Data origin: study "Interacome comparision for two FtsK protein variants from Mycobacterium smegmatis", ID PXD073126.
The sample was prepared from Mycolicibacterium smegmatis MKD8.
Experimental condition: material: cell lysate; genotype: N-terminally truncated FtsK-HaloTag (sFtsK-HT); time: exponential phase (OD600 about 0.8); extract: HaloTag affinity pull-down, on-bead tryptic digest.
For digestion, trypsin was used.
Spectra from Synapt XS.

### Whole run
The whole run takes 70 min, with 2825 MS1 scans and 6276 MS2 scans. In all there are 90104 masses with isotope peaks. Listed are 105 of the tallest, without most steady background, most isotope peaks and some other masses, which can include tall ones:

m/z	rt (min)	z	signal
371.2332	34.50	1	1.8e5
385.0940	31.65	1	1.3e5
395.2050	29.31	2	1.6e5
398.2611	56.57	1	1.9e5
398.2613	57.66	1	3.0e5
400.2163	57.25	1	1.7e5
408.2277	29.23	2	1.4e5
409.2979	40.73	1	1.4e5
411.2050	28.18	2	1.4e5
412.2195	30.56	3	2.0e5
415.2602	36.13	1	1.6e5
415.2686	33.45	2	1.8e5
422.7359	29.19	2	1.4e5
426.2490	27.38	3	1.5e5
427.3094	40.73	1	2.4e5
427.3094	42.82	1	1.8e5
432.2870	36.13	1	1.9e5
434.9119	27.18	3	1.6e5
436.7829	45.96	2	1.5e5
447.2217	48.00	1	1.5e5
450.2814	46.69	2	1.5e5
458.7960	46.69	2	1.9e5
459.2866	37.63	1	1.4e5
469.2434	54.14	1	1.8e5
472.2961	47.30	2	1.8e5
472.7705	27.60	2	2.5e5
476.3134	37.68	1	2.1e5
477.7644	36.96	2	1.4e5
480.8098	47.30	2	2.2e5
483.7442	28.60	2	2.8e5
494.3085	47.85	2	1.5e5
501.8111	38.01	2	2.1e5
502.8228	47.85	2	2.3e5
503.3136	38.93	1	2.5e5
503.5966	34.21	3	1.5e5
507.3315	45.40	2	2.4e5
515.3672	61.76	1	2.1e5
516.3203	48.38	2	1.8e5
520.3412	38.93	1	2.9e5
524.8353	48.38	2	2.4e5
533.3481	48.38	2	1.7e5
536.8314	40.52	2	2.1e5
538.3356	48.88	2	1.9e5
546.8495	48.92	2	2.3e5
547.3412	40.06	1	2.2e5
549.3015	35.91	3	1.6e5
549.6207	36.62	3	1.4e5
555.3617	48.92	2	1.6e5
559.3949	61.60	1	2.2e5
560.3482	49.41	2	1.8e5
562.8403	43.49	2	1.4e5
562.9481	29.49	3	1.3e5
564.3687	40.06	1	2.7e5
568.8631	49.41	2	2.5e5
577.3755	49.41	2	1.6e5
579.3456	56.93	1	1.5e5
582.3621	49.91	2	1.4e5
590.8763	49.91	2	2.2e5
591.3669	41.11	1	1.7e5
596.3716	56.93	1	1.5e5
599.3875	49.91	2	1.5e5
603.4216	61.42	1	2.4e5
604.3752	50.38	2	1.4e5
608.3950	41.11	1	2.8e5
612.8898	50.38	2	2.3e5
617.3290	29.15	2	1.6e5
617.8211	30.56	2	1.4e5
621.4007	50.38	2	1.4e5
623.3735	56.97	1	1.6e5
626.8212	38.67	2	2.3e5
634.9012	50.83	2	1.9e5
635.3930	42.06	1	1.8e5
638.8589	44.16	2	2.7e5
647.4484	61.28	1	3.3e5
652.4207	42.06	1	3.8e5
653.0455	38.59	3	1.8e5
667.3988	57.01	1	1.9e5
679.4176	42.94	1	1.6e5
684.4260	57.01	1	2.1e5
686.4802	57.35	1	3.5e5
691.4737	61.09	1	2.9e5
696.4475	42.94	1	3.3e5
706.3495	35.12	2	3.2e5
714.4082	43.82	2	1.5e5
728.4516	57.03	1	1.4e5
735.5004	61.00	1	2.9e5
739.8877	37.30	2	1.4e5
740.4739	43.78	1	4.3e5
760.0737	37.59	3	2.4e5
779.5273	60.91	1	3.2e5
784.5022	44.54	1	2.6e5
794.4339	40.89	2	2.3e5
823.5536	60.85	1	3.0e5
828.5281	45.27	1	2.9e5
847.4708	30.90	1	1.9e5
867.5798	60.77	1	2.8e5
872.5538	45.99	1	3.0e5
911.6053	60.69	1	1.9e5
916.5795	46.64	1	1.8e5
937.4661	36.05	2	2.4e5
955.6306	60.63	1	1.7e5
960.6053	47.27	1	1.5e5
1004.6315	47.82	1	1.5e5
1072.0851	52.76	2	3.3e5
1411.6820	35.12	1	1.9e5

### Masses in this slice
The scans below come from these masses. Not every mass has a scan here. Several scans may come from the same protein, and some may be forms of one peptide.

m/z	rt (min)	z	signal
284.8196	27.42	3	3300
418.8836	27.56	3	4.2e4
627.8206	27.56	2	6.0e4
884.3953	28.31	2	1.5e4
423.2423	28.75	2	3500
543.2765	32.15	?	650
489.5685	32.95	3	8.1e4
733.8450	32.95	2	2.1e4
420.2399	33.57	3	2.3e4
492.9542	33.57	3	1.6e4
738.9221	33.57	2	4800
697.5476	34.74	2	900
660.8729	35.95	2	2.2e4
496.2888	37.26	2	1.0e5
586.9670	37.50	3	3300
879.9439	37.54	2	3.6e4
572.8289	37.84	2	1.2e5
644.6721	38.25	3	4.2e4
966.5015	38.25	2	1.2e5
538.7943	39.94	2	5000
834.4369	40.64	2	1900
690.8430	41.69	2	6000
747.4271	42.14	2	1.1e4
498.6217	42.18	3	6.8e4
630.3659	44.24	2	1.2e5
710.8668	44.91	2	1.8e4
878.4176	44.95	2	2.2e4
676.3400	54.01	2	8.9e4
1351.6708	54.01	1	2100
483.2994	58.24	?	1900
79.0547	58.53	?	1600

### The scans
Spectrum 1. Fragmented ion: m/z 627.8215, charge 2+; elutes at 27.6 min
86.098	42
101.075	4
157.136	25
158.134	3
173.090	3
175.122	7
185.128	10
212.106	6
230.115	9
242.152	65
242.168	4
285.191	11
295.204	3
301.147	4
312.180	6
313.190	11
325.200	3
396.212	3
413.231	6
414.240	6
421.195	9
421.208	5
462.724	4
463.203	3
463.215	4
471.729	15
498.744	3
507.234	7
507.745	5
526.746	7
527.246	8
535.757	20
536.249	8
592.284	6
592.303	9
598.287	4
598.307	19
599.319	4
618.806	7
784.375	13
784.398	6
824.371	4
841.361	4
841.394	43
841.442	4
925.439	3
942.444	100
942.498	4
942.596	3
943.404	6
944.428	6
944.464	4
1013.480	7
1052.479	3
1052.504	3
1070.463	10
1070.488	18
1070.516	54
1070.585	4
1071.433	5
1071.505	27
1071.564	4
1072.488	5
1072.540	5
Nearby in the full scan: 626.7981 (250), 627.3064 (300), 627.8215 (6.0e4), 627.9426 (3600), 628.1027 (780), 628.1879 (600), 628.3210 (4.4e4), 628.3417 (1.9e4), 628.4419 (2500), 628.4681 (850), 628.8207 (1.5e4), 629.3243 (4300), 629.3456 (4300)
Peptide call: ALGATGGEGQTHR, 99%
Fragment ions:
  175.122 y1
  312.180 y2
  413.231 y3
  598.307 y5
  784.375 y7
  841.394 y8
  421.195 y8 2+
  942.444 y9
  471.729 y9 2+
  1013.480 y10
  507.234 y10 2+
  1070.488 y11
  535.757 y11 2+
  592.303 y12 2+
  185.128 b2
  242.152 b3
  313.190 b4
  414.240 b5
  824.371 y8-NH3
  462.724 y9-H2O 2+
  463.215 y9-NH3 2+
  1052.479 y11-H2O
  526.746 y11-H2O 2+
  527.246 y11-NH3 2+
  925.439 b11-H2O
  157.136 a2
  285.191 a4
  618.806 p-H2O 2+
  212.106 QT-H2O internal
  230.115 QT internal
  86.098 imm L/I

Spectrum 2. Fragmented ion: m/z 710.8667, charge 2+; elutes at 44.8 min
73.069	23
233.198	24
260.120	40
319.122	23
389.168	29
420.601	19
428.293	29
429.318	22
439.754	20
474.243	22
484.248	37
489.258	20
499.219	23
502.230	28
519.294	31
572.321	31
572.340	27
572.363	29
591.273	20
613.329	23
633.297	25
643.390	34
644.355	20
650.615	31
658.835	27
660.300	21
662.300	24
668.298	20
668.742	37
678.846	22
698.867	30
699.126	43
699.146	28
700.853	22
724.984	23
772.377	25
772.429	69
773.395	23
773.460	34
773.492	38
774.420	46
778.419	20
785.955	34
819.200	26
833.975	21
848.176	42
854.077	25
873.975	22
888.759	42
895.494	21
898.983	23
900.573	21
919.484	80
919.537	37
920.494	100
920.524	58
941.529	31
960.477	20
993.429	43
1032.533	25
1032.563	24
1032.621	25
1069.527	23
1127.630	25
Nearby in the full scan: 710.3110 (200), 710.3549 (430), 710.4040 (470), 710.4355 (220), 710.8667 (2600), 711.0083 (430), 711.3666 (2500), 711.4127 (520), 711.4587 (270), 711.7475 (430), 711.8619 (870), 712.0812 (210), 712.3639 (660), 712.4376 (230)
Peptide call: GMAELFEAGSPLAK, 90%
Fragment ions:
  428.293 y4
  572.340 y6
  772.429 y8
  919.484 y9
  1032.563 y10
  502.230 b5
  993.429 b10

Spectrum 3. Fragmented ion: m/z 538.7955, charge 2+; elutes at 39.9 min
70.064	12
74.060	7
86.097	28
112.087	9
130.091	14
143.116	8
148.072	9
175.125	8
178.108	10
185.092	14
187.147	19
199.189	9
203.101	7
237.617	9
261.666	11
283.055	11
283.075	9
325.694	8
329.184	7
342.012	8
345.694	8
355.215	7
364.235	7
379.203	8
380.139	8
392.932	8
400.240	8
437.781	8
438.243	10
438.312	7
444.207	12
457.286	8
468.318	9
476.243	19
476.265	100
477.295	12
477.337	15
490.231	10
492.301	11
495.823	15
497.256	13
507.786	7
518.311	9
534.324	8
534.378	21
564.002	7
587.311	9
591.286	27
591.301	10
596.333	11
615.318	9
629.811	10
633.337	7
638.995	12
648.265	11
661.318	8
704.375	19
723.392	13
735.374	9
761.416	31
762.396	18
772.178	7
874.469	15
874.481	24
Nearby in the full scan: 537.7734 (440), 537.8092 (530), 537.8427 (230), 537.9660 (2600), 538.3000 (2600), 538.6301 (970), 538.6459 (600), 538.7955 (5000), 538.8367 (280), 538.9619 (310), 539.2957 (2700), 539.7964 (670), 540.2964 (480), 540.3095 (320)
Peptide call: TTLGLDPGFR, 99%
Fragment ions:
  379.203 y3
  476.265 y4
  591.286 y5
  704.375 y6
  874.481 y8
  203.101 b2
  185.092 b2-H2O
  74.060 a1
  70.064 imm P
  86.097 imm L/I
  112.087 imm R-NH3

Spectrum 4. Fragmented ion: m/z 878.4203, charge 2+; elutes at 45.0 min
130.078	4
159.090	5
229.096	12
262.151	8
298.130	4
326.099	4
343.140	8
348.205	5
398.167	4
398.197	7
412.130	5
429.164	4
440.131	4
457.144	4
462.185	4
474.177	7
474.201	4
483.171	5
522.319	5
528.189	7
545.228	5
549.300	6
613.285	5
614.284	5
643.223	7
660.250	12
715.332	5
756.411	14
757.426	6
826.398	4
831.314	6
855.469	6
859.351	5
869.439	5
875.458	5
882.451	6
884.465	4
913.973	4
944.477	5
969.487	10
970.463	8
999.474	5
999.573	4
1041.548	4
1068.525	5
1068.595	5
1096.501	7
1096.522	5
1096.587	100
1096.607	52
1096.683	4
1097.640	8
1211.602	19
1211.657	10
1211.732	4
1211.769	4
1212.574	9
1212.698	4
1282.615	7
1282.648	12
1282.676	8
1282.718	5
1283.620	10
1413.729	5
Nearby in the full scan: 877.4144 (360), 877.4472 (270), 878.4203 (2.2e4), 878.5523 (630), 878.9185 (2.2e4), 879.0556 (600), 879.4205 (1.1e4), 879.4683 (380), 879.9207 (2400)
Peptide call: NGGNMADPGSVAYLFSR, 99%
Fragment ions:
  262.151 y2
  756.411 y6
  855.469 y7
  1096.587 y10
  1211.602 y11
  1282.648 y12
  229.096 b3
  343.140 b4
  474.177 b5
  545.228 b6
  660.250 b7
  457.144 b5-NH3
  528.189 b6-NH3
  643.223 b7-NH3

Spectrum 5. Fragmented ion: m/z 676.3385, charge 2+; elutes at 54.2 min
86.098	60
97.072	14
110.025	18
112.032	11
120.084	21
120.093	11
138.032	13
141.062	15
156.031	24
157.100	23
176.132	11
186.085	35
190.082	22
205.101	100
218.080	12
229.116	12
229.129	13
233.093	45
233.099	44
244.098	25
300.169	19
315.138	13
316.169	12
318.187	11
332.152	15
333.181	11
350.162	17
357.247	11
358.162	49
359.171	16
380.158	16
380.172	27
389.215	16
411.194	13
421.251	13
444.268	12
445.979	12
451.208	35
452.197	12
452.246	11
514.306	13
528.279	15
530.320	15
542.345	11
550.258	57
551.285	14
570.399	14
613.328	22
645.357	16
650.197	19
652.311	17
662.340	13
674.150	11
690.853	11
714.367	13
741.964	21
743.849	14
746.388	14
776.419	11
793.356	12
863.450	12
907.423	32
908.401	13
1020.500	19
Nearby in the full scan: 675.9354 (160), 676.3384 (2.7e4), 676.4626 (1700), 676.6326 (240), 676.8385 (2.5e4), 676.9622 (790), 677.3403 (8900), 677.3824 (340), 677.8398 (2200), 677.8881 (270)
Peptide call: TMFAVLEDIAANG, 98%
Fragment ions:
  190.082 y2
  332.152 y4
  233.093 b2
  380.158 b3
  451.208 b4
  550.258 b5
  907.423 b8
  1020.500 b9
  244.098 y3-NH3
  205.101 a2
  86.098 imm L/I

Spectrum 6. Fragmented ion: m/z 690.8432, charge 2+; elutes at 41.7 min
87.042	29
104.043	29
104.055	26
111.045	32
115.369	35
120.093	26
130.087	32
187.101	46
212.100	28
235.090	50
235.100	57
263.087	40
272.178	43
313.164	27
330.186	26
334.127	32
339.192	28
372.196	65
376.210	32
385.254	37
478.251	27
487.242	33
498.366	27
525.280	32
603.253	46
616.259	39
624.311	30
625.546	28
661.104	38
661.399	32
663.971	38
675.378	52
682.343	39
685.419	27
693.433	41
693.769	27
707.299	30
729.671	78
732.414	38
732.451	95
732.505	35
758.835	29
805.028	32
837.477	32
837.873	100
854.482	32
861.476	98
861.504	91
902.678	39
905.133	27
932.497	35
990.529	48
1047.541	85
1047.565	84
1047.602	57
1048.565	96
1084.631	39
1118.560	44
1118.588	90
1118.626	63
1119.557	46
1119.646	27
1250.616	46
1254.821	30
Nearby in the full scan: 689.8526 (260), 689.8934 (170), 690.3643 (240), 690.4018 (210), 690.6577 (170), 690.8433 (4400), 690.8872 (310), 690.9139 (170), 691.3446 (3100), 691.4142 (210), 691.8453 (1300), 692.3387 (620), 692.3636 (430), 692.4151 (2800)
Peptide call: MMAGEEAYLLPR, 99%
Fragment ions:
  385.254 y3
  661.399 y5
  732.451 y6
  861.476 y7
  990.529 y8
  1047.541 y9
  1118.588 y10
  263.087 b2
  334.127 b3
  235.090 a2
  104.055 imm M

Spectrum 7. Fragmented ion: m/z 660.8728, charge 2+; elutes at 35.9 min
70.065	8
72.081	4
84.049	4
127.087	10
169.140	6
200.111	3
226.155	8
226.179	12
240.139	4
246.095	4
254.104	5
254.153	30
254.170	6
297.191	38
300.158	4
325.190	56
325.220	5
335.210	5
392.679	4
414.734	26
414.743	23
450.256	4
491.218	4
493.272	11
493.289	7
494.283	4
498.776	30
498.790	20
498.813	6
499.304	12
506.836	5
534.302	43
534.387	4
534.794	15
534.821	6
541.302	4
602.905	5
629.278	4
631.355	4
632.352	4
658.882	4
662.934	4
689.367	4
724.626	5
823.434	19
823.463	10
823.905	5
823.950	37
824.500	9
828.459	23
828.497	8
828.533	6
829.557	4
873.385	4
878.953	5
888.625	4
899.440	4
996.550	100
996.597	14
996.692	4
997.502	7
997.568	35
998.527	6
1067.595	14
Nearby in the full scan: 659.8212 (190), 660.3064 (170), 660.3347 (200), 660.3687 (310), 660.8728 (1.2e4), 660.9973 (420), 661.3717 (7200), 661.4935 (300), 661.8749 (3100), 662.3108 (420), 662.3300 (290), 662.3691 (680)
Peptide call: GPVAPAPLTAAEAR, 90%
Fragment ions:
  828.459 y8
  414.734 y8 2+
  450.256 y9 2+
  996.550 y10
  498.776 y10 2+
  1067.595 y11
  534.302 y11 2+
  632.352 y13 2+
  254.153 b3
  325.190 b4
  493.272 b6
  127.087 a2
  226.155 a3
  297.191 a4
  70.065 imm P
  72.081 imm V

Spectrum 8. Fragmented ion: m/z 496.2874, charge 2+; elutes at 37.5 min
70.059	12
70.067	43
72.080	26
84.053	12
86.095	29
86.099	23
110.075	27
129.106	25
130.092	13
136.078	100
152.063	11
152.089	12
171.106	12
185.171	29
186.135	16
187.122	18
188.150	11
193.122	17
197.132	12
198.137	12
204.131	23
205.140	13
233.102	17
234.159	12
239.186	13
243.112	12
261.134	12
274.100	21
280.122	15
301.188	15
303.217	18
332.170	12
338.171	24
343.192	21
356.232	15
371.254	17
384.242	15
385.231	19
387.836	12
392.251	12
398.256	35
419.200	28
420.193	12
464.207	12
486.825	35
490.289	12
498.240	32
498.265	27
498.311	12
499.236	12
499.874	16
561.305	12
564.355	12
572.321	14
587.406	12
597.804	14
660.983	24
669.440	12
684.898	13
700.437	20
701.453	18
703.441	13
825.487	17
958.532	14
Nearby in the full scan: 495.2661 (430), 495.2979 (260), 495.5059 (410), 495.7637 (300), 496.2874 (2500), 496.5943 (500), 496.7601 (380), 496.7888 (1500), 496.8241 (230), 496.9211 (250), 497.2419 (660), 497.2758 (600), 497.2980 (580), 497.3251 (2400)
Peptide call: AGYGGIIGVGK, 60%
Fragment ions:
  204.131 y2
  700.437 y8
  343.192 y4-NH3
  72.080 imm V
  86.095 imm L/I
  136.078 imm Y

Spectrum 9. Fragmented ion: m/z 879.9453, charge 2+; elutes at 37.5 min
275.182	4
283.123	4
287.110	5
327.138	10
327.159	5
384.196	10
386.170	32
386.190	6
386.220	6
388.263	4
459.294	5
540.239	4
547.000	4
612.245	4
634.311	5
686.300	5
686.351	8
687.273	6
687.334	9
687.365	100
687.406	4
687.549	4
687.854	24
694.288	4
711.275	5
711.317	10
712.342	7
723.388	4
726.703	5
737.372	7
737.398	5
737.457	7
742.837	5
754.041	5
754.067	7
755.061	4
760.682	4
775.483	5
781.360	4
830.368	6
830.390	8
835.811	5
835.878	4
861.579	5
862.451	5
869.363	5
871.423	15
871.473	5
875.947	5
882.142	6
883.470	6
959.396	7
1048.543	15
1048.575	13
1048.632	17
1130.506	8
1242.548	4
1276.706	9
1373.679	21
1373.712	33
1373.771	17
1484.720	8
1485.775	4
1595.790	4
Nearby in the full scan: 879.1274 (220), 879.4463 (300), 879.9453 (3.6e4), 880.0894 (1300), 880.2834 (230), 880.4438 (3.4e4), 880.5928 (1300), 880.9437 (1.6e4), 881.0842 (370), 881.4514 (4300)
Peptide call: VGGGDPGGNPTLYDAIQK, 90%
Fragment ions:
  388.263 y3
  459.294 y4
  737.372 y6
  1048.575 y9
  1373.712 y13
  687.365 y13 2+
  830.390 y17 2+
  386.170 b5
  540.239 b7
  711.317 b9
  1484.720 b16
  694.288 b9-NH3
  871.423 p-NH3 2+

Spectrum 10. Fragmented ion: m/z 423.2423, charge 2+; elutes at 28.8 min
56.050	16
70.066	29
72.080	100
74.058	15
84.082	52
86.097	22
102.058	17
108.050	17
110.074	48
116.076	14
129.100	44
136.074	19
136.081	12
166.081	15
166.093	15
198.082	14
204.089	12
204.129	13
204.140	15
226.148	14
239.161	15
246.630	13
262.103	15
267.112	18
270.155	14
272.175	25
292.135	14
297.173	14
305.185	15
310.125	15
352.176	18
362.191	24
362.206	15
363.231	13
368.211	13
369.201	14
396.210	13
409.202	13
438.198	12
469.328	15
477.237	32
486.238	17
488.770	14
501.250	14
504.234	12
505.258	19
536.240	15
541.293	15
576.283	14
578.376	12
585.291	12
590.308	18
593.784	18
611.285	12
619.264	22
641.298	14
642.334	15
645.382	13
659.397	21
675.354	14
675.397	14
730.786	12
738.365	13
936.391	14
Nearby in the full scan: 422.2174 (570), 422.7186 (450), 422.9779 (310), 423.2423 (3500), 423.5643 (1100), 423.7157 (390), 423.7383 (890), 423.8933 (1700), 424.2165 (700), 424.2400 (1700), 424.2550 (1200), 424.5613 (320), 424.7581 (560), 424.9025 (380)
Peptide call: VAVVDGTGK, 95%
Fragment ions:
  305.185 y3
  362.206 y4
  477.237 y5
  675.354 y7
  541.293 b6
  642.334 b7
  129.100 y1-H2O
  72.080 imm V
  84.082 imm K-NH3

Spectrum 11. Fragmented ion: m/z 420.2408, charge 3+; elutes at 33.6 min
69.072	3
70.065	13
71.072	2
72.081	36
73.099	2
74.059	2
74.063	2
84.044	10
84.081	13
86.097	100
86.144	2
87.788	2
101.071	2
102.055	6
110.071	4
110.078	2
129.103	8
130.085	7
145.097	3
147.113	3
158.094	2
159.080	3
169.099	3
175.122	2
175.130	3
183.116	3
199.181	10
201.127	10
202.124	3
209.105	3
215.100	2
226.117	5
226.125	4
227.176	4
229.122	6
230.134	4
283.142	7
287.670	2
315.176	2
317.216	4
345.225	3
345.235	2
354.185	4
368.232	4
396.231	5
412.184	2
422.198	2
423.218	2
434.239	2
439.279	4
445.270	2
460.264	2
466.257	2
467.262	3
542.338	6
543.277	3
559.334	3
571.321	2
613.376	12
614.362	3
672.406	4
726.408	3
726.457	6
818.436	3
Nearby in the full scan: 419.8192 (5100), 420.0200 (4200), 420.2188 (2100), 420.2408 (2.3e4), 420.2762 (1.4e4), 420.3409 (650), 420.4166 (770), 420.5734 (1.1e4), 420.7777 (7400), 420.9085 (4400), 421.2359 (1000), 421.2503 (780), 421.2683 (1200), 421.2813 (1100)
Peptide call: VEVLDDKALEK, 75%
Fragment ions:
  147.113 y1
  74.059 y1 2+
  818.436 y7
  466.257 y8 2+
  229.122 b2
  129.103 y1-H2O
  130.085 y1-NH3
  201.127 a2
  72.081 imm V
  84.044 imm E-H2O
  84.081 imm K-NH3
  86.097 imm L/I
  102.055 imm E

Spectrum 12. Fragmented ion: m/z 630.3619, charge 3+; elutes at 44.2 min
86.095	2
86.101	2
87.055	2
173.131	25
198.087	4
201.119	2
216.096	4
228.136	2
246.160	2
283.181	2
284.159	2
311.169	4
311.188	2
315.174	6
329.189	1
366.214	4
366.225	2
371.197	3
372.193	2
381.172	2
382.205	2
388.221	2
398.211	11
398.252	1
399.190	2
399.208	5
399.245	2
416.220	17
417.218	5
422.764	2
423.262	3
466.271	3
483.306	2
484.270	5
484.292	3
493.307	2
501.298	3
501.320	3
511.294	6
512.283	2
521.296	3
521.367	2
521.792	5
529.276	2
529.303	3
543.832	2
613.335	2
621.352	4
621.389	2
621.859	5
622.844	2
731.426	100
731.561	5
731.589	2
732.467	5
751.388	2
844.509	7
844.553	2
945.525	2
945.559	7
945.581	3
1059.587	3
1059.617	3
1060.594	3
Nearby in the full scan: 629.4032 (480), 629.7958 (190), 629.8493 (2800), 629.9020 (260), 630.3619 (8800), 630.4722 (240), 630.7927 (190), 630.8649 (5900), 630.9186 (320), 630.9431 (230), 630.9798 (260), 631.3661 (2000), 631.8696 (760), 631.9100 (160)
Peptide call: none found

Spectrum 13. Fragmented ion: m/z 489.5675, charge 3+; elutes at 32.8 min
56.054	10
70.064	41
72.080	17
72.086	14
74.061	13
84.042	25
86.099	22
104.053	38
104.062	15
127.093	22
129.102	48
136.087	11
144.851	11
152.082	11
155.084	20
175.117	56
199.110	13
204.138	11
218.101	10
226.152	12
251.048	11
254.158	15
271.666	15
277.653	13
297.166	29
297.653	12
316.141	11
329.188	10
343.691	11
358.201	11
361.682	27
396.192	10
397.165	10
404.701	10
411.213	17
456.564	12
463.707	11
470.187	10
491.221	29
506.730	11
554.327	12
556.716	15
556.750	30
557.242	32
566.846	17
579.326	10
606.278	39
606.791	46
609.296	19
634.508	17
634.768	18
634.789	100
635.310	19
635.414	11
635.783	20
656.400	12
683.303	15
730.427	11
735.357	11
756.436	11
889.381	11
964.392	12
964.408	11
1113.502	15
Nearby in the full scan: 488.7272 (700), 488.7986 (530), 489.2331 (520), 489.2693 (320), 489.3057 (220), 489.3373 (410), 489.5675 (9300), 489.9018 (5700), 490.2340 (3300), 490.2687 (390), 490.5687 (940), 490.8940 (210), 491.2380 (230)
Peptide call: TPGVMGSDEFRDR, 99%
Fragment ions:
  175.117 y1
  297.166 y4 2+
  361.682 y5 2+
  491.221 y8 2+
  556.750 y9 2+
  606.278 y10 2+
  634.789 y11 2+
  683.303 y12 2+
  199.110 b2
  964.408 y8-NH3
  74.061 a1
  70.064 imm P
  72.080 imm V
  104.053 imm M

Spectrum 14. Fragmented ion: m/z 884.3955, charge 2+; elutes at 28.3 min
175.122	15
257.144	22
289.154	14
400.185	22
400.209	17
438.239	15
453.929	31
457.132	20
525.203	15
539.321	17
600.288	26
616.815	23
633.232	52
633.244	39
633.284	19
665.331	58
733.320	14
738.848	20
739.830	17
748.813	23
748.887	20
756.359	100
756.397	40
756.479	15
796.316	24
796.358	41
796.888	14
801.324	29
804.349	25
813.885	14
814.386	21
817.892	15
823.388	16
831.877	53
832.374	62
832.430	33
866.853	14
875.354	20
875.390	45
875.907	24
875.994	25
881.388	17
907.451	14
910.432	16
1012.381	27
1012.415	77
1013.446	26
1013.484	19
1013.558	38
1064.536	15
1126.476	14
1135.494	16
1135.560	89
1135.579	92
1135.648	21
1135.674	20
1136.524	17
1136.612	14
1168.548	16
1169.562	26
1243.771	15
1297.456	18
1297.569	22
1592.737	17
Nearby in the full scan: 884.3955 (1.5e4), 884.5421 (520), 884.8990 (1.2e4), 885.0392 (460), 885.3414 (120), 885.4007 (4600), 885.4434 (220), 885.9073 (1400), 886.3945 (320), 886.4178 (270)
Peptide call: AAEQAERPGGPAPDEDAS, 99%
Fragment ions:
  633.232 y6
  801.324 y8
  1012.415 y11
  1297.569 y13
  400.185 b4
  756.359 b7
  910.432 b9
  1135.560 b12
  616.815 b13 2+
  738.848 b15 2+
  796.358 b16 2+
  831.877 b17 2+
  739.830 y15-H2O 2+
  804.349 y16-H2O 2+
  875.390 p-H2O 2+
  832.374 b17 2+ M+1

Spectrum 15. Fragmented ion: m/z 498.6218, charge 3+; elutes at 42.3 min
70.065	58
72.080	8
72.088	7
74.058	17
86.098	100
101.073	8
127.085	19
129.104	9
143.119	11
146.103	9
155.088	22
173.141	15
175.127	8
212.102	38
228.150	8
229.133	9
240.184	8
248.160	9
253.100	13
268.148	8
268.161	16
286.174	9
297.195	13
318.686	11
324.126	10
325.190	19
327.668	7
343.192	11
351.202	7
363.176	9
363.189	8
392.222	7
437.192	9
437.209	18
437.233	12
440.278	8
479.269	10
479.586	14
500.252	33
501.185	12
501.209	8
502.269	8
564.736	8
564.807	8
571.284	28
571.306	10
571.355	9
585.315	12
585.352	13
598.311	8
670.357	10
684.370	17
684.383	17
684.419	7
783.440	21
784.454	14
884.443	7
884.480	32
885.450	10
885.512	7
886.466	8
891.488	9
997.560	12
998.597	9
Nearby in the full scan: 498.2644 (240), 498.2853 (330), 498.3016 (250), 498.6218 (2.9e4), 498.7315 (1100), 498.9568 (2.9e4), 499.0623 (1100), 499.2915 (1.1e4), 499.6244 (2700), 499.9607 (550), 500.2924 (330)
Peptide call: GPGLTAITVLAHDTK, 99%
Fragment ions:
  248.160 y2
  363.189 y3
  500.252 y4
  571.284 y5
  684.370 y6
  783.440 y7
  392.222 y7 2+
  884.480 y8
  997.560 y9
  212.102 b3
  325.190 b4
  129.104 y1-H2O
  479.269 b6-H2O
  127.085 a2
  297.195 a4
  286.174 LTA internal
  70.065 imm P
  72.080 imm V
  86.098 imm L/I

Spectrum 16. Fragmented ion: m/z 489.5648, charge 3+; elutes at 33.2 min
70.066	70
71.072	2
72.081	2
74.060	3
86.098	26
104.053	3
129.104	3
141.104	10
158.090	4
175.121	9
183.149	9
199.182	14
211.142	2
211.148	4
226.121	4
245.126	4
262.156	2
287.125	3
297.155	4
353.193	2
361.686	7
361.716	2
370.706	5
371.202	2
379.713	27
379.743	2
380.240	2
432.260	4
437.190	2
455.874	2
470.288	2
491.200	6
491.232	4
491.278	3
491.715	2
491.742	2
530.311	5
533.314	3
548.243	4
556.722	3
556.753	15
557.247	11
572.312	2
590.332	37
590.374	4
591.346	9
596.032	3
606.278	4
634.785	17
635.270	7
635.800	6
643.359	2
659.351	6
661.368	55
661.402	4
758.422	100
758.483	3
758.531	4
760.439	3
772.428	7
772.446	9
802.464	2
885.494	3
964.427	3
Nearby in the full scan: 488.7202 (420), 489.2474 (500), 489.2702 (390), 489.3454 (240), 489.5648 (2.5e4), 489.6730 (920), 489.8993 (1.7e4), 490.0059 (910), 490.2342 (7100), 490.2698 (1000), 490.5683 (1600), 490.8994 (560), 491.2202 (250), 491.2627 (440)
The same precursor as scan 13 and at about the same time. Recurring here: scan 13's y1, y5 2+, y8 2+, y9 2+, y10 2+ and y11 2+.
Peptide call: TPGVMGSDEFRDR, 99%
Fragment ions:
  175.121 y1
  361.686 y5 2+
  491.232 y8 2+
  556.753 y9 2+
  606.278 y10 2+
  634.785 y11 2+
  158.090 y1-NH3
  964.427 y8-NH3
  548.243 y9-NH3 2+
  74.060 a1
  70.066 imm P
  72.081 imm V
  104.053 imm M

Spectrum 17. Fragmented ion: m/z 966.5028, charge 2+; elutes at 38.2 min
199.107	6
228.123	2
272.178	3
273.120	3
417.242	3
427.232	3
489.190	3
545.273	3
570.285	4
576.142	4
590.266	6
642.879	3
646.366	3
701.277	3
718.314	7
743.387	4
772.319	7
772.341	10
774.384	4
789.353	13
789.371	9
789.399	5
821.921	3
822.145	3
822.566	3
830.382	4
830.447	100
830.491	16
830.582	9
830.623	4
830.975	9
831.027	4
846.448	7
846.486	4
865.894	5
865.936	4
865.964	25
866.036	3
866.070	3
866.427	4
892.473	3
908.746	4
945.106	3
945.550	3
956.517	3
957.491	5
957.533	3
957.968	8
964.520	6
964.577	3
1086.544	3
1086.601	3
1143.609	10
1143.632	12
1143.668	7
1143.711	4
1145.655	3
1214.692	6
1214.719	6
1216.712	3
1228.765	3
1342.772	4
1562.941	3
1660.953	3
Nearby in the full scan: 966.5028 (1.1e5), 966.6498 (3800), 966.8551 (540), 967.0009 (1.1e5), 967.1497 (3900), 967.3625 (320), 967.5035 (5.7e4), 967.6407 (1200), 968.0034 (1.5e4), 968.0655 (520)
Peptide call: SNAPGYQAPTVTVSSSLPR, 90%
Fragment ions:
  272.178 y2
  646.366 y6
  846.486 y8
  945.550 y9
  1143.632 y11
  1214.692 y12
  830.447 y16 2+
  865.964 y17 2+
  273.120 b3
  590.266 b6
  718.314 b7
  789.353 b8
  1086.544 b11
  821.921 y16-NH3 2+
  701.277 b7-NH3
  772.319 b8-NH3
  957.491 p-H2O 2+
  957.968 p-NH3 2+

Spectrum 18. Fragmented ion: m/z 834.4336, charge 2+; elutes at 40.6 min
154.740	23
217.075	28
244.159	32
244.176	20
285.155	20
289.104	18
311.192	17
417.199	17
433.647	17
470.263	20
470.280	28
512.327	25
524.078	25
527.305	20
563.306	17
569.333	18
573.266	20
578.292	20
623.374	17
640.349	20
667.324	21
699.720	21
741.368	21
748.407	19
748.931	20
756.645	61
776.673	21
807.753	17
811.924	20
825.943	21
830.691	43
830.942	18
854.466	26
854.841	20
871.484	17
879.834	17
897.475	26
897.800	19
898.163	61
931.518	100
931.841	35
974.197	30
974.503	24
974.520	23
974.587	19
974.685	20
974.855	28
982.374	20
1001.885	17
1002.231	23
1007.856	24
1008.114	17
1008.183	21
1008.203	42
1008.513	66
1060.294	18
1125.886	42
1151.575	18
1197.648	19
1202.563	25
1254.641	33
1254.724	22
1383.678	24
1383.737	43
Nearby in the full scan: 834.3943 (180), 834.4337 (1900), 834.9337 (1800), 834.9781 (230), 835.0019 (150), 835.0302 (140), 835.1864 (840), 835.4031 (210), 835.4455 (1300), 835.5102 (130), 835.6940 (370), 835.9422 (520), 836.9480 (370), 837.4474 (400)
Peptide call: NGLEGTLIEGDVPEPK, 90%
Fragment ions:
  470.263 y4
  569.333 y5
  741.368 y7
  1197.648 y11
  1254.641 y12
  1383.678 y13
  285.155 b3
  667.324 y6-NH3

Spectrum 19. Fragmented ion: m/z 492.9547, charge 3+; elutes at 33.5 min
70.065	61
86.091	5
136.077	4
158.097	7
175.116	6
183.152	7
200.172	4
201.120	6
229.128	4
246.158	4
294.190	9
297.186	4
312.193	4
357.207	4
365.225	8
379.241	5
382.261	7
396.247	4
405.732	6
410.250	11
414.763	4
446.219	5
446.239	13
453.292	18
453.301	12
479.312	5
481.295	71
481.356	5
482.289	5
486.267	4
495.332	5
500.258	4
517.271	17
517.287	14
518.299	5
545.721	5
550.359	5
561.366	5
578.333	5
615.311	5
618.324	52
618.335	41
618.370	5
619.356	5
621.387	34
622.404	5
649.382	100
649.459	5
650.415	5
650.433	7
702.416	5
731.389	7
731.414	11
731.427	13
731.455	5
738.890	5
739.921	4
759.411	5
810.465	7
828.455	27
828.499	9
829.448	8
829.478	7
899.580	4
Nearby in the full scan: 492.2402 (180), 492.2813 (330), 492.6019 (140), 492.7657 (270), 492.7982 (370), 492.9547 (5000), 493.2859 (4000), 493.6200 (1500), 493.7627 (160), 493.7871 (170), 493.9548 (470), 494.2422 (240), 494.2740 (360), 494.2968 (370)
Compared with scan 7, this peptide measures about 156.11 Da heavier. The peaks in common include that scan's y8. Moved by the same mass: that scan's b4 to 481.295 (b5 here), b6 to 649.382 (b7 here).
Peptide call: RGPVAPAPLTAAEAR, 99%
Fragment ions:
  175.116 y1
  246.158 y2
  446.239 y4
  517.271 y5
  618.324 y6
  731.414 y7
  828.455 y8
  410.250 b4
  481.295 b5
  578.333 b6
  649.382 b7
  229.128 y2-NH3
  500.258 y5-NH3
  357.207 y7-H2O 2+
  810.465 y8-H2O
  405.732 y8-H2O 2+
  382.261 a4
  621.387 a7
  312.193 PLT internal
  70.065 imm P

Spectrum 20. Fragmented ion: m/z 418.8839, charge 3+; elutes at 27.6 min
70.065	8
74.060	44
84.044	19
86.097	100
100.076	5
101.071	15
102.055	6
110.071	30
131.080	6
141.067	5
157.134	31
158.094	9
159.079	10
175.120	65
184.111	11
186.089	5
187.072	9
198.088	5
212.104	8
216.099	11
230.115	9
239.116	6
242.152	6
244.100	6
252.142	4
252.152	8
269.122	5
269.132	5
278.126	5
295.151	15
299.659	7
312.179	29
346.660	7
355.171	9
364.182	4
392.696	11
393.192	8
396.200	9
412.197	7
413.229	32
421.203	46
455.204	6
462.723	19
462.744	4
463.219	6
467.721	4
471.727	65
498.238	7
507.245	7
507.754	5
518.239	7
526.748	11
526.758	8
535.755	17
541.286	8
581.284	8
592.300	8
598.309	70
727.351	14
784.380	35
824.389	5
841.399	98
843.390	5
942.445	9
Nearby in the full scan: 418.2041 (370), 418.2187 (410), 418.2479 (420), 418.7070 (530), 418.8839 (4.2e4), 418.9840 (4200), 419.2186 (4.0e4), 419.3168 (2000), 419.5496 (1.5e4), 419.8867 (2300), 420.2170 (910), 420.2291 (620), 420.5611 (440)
Same neutral mass as scan 1, in a different charge state and at about the same time. Recurring here: that scan's y7, y8, y8 2+, y9, y9 2+, y10 2+, y11 2+ and y12 2+.
Peptide call: ALGATGGEGQTHR, 99%
Fragment ions:
  175.120 y1
  312.179 y2
  413.229 y3
  541.286 y4
  598.309 y5
  299.659 y5 2+
  727.351 y6
  364.182 y6 2+
  784.380 y7
  392.696 y7 2+
  841.399 y8
  421.203 y8 2+
  942.445 y9
  471.727 y9 2+
  507.245 y10 2+
  535.755 y11 2+
  592.300 y12 2+
  242.152 b3
  158.094 y1-NH3
  295.151 y2-NH3
  396.200 y3-NH3
  581.284 y5-NH3
  355.171 y6-H2O 2+
  412.197 y8-H2O 2+
  462.723 y9-H2O 2+
  463.219 y9-NH3 2+
  498.238 y10-H2O 2+
  526.748 y11-H2O 2+
  824.389 b10-H2O
  157.134 a2
  141.067 TG-H2O internal
  159.079 TG internal
  186.089 GQ internal
  187.072 GE internal
  198.088 TGG-H2O internal
  212.104 QT-H2O internal
  216.099 TGG internal
  230.115 QT internal
  239.116 TH internal
  74.060 imm T
  84.044 imm E-H2O
  86.097 imm L/I
  101.071 imm Q
  102.055 imm E
  110.071 imm H

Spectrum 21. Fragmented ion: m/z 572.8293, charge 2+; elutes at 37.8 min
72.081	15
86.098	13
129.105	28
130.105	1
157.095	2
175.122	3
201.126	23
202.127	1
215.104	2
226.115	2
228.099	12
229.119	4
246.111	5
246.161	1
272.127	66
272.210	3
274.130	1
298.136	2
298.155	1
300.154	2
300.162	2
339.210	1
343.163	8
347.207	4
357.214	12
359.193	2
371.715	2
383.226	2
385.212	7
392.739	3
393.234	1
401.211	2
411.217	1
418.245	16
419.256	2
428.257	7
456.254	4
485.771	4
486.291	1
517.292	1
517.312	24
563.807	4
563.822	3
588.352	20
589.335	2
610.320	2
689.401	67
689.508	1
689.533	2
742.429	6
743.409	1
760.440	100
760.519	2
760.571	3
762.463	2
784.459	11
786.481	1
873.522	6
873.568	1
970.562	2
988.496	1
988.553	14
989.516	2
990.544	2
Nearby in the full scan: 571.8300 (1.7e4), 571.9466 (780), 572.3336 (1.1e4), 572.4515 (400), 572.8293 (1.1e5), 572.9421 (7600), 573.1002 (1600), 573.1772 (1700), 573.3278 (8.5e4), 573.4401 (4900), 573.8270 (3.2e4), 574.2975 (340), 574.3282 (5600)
Peptide call: GVDIATAVATAR, 99%
Fragment ions:
  175.122 y1
  246.161 y2
  347.207 y3
  418.245 y4
  517.312 y5
  588.352 y6
  689.401 y7
  760.440 y8
  873.522 y9
  988.553 y10
  272.127 b3
  385.212 b4
  456.254 b5
  742.429 y8-H2O
  743.409 y8-NH3
  371.715 y8-H2O 2+
  428.257 y9-H2O 2+
  485.771 y10-H2O 2+
  610.320 b7-H2O
  129.105 a2
  357.214 a4
  563.822 p-H2O 2+
  201.126 DI-CO internal
  215.104 VD internal
  229.119 DI internal
  72.081 imm V
  86.098 imm L/I

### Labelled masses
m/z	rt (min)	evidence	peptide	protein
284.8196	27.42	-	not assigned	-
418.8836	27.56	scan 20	ALGATGGEGQTHR	pepA
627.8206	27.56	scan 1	ALGATGGEGQTHR	pepA
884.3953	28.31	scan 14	AAEQAERPGGPAPDEDAS	infC
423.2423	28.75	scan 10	VAVVDGTGK	Transcriptional accessory protein (A0A2U9PPS3)
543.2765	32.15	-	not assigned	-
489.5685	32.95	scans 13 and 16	TPGVMGSDEFRDR	pepA
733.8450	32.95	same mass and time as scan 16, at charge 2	TPGVMGSDEFRDR	pepA
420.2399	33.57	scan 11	VEVLDDKALEK (uncertain)	pepA, if the peptide is right
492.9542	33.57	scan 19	RGPVAPAPLTAAEAR	Integral membrane protein (A0A2U9PTU1)
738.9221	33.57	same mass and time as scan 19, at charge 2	RGPVAPAPLTAAEAR	Integral membrane protein (A0A2U9PTU1)
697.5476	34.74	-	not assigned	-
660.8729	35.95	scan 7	GPVAPAPLTAAEAR	Integral membrane protein (A0A2U9PTU1)
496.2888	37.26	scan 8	AGYGGIIGVGK (uncertain)	pepA, if the peptide is right
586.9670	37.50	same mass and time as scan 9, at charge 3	VGGGDPGGNPTLYDAIQK	MSMEG_2940
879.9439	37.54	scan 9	VGGGDPGGNPTLYDAIQK	MSMEG_2940
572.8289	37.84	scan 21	GVDIATAVATAR	pepA
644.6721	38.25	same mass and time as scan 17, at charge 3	SNAPGYQAPTVTVSSSLPR	pepA
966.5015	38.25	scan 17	SNAPGYQAPTVTVSSSLPR	pepA
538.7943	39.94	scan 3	TTLGLDPGFR	Transcriptional accessory protein (A0A2U9PPS3)
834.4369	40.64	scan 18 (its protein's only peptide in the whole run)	NGLEGTLIEGDVPEPK	rbpA (rests on one peptide)
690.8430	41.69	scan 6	MMAGEEAYLLPR	Integral membrane protein (A0A2U9PTU1)
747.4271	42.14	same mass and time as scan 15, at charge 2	GPGLTAITVLAHDTK	pepA
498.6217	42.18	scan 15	GPGLTAITVLAHDTK	pepA
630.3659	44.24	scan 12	not assigned	-
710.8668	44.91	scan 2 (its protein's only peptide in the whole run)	GMAELFEAGSPLAK	sepF (rests on one peptide)
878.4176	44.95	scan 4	NGGNMADPGSVAYLFSR	MSMEG_2940
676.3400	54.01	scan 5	TMFAVLEDIAANG	pepA
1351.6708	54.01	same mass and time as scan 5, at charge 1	TMFAVLEDIAANG	pepA
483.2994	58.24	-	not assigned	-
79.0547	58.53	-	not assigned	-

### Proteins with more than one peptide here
- Scans 1, 5, 13, 15, 16, 17, 20 and 21: 6 peptides of Probable cytosol aminopeptidase (pepA, A0R069). These scans cover residues 4-22, 73-85, 169-183, 193-204, 405-417 and 507-519 of its 519 residues. Scans 8 and 11 may belong here too.
- Scans 3 and 10: 2 peptides of Transcriptional accessory protein (D806_027950, A0A2U9PPS3). These scans cover residues 334-343 and 348-356 of its 797 residues.
- Scans 4 and 9: 2 peptides of Probable transcriptional regulatory protein MSMEG_2940/MSMEI_2866 (MSMEG_2940, A0QWH1). These scans cover residues 38-55 and 121-137 of its 251 residues.
- Scans 6, 7 and 19: 3 peptides of Integral membrane protein (D806_041880, A0A2U9PTU1). These scans cover residues 84-98 and 131-142 of its 256 residues.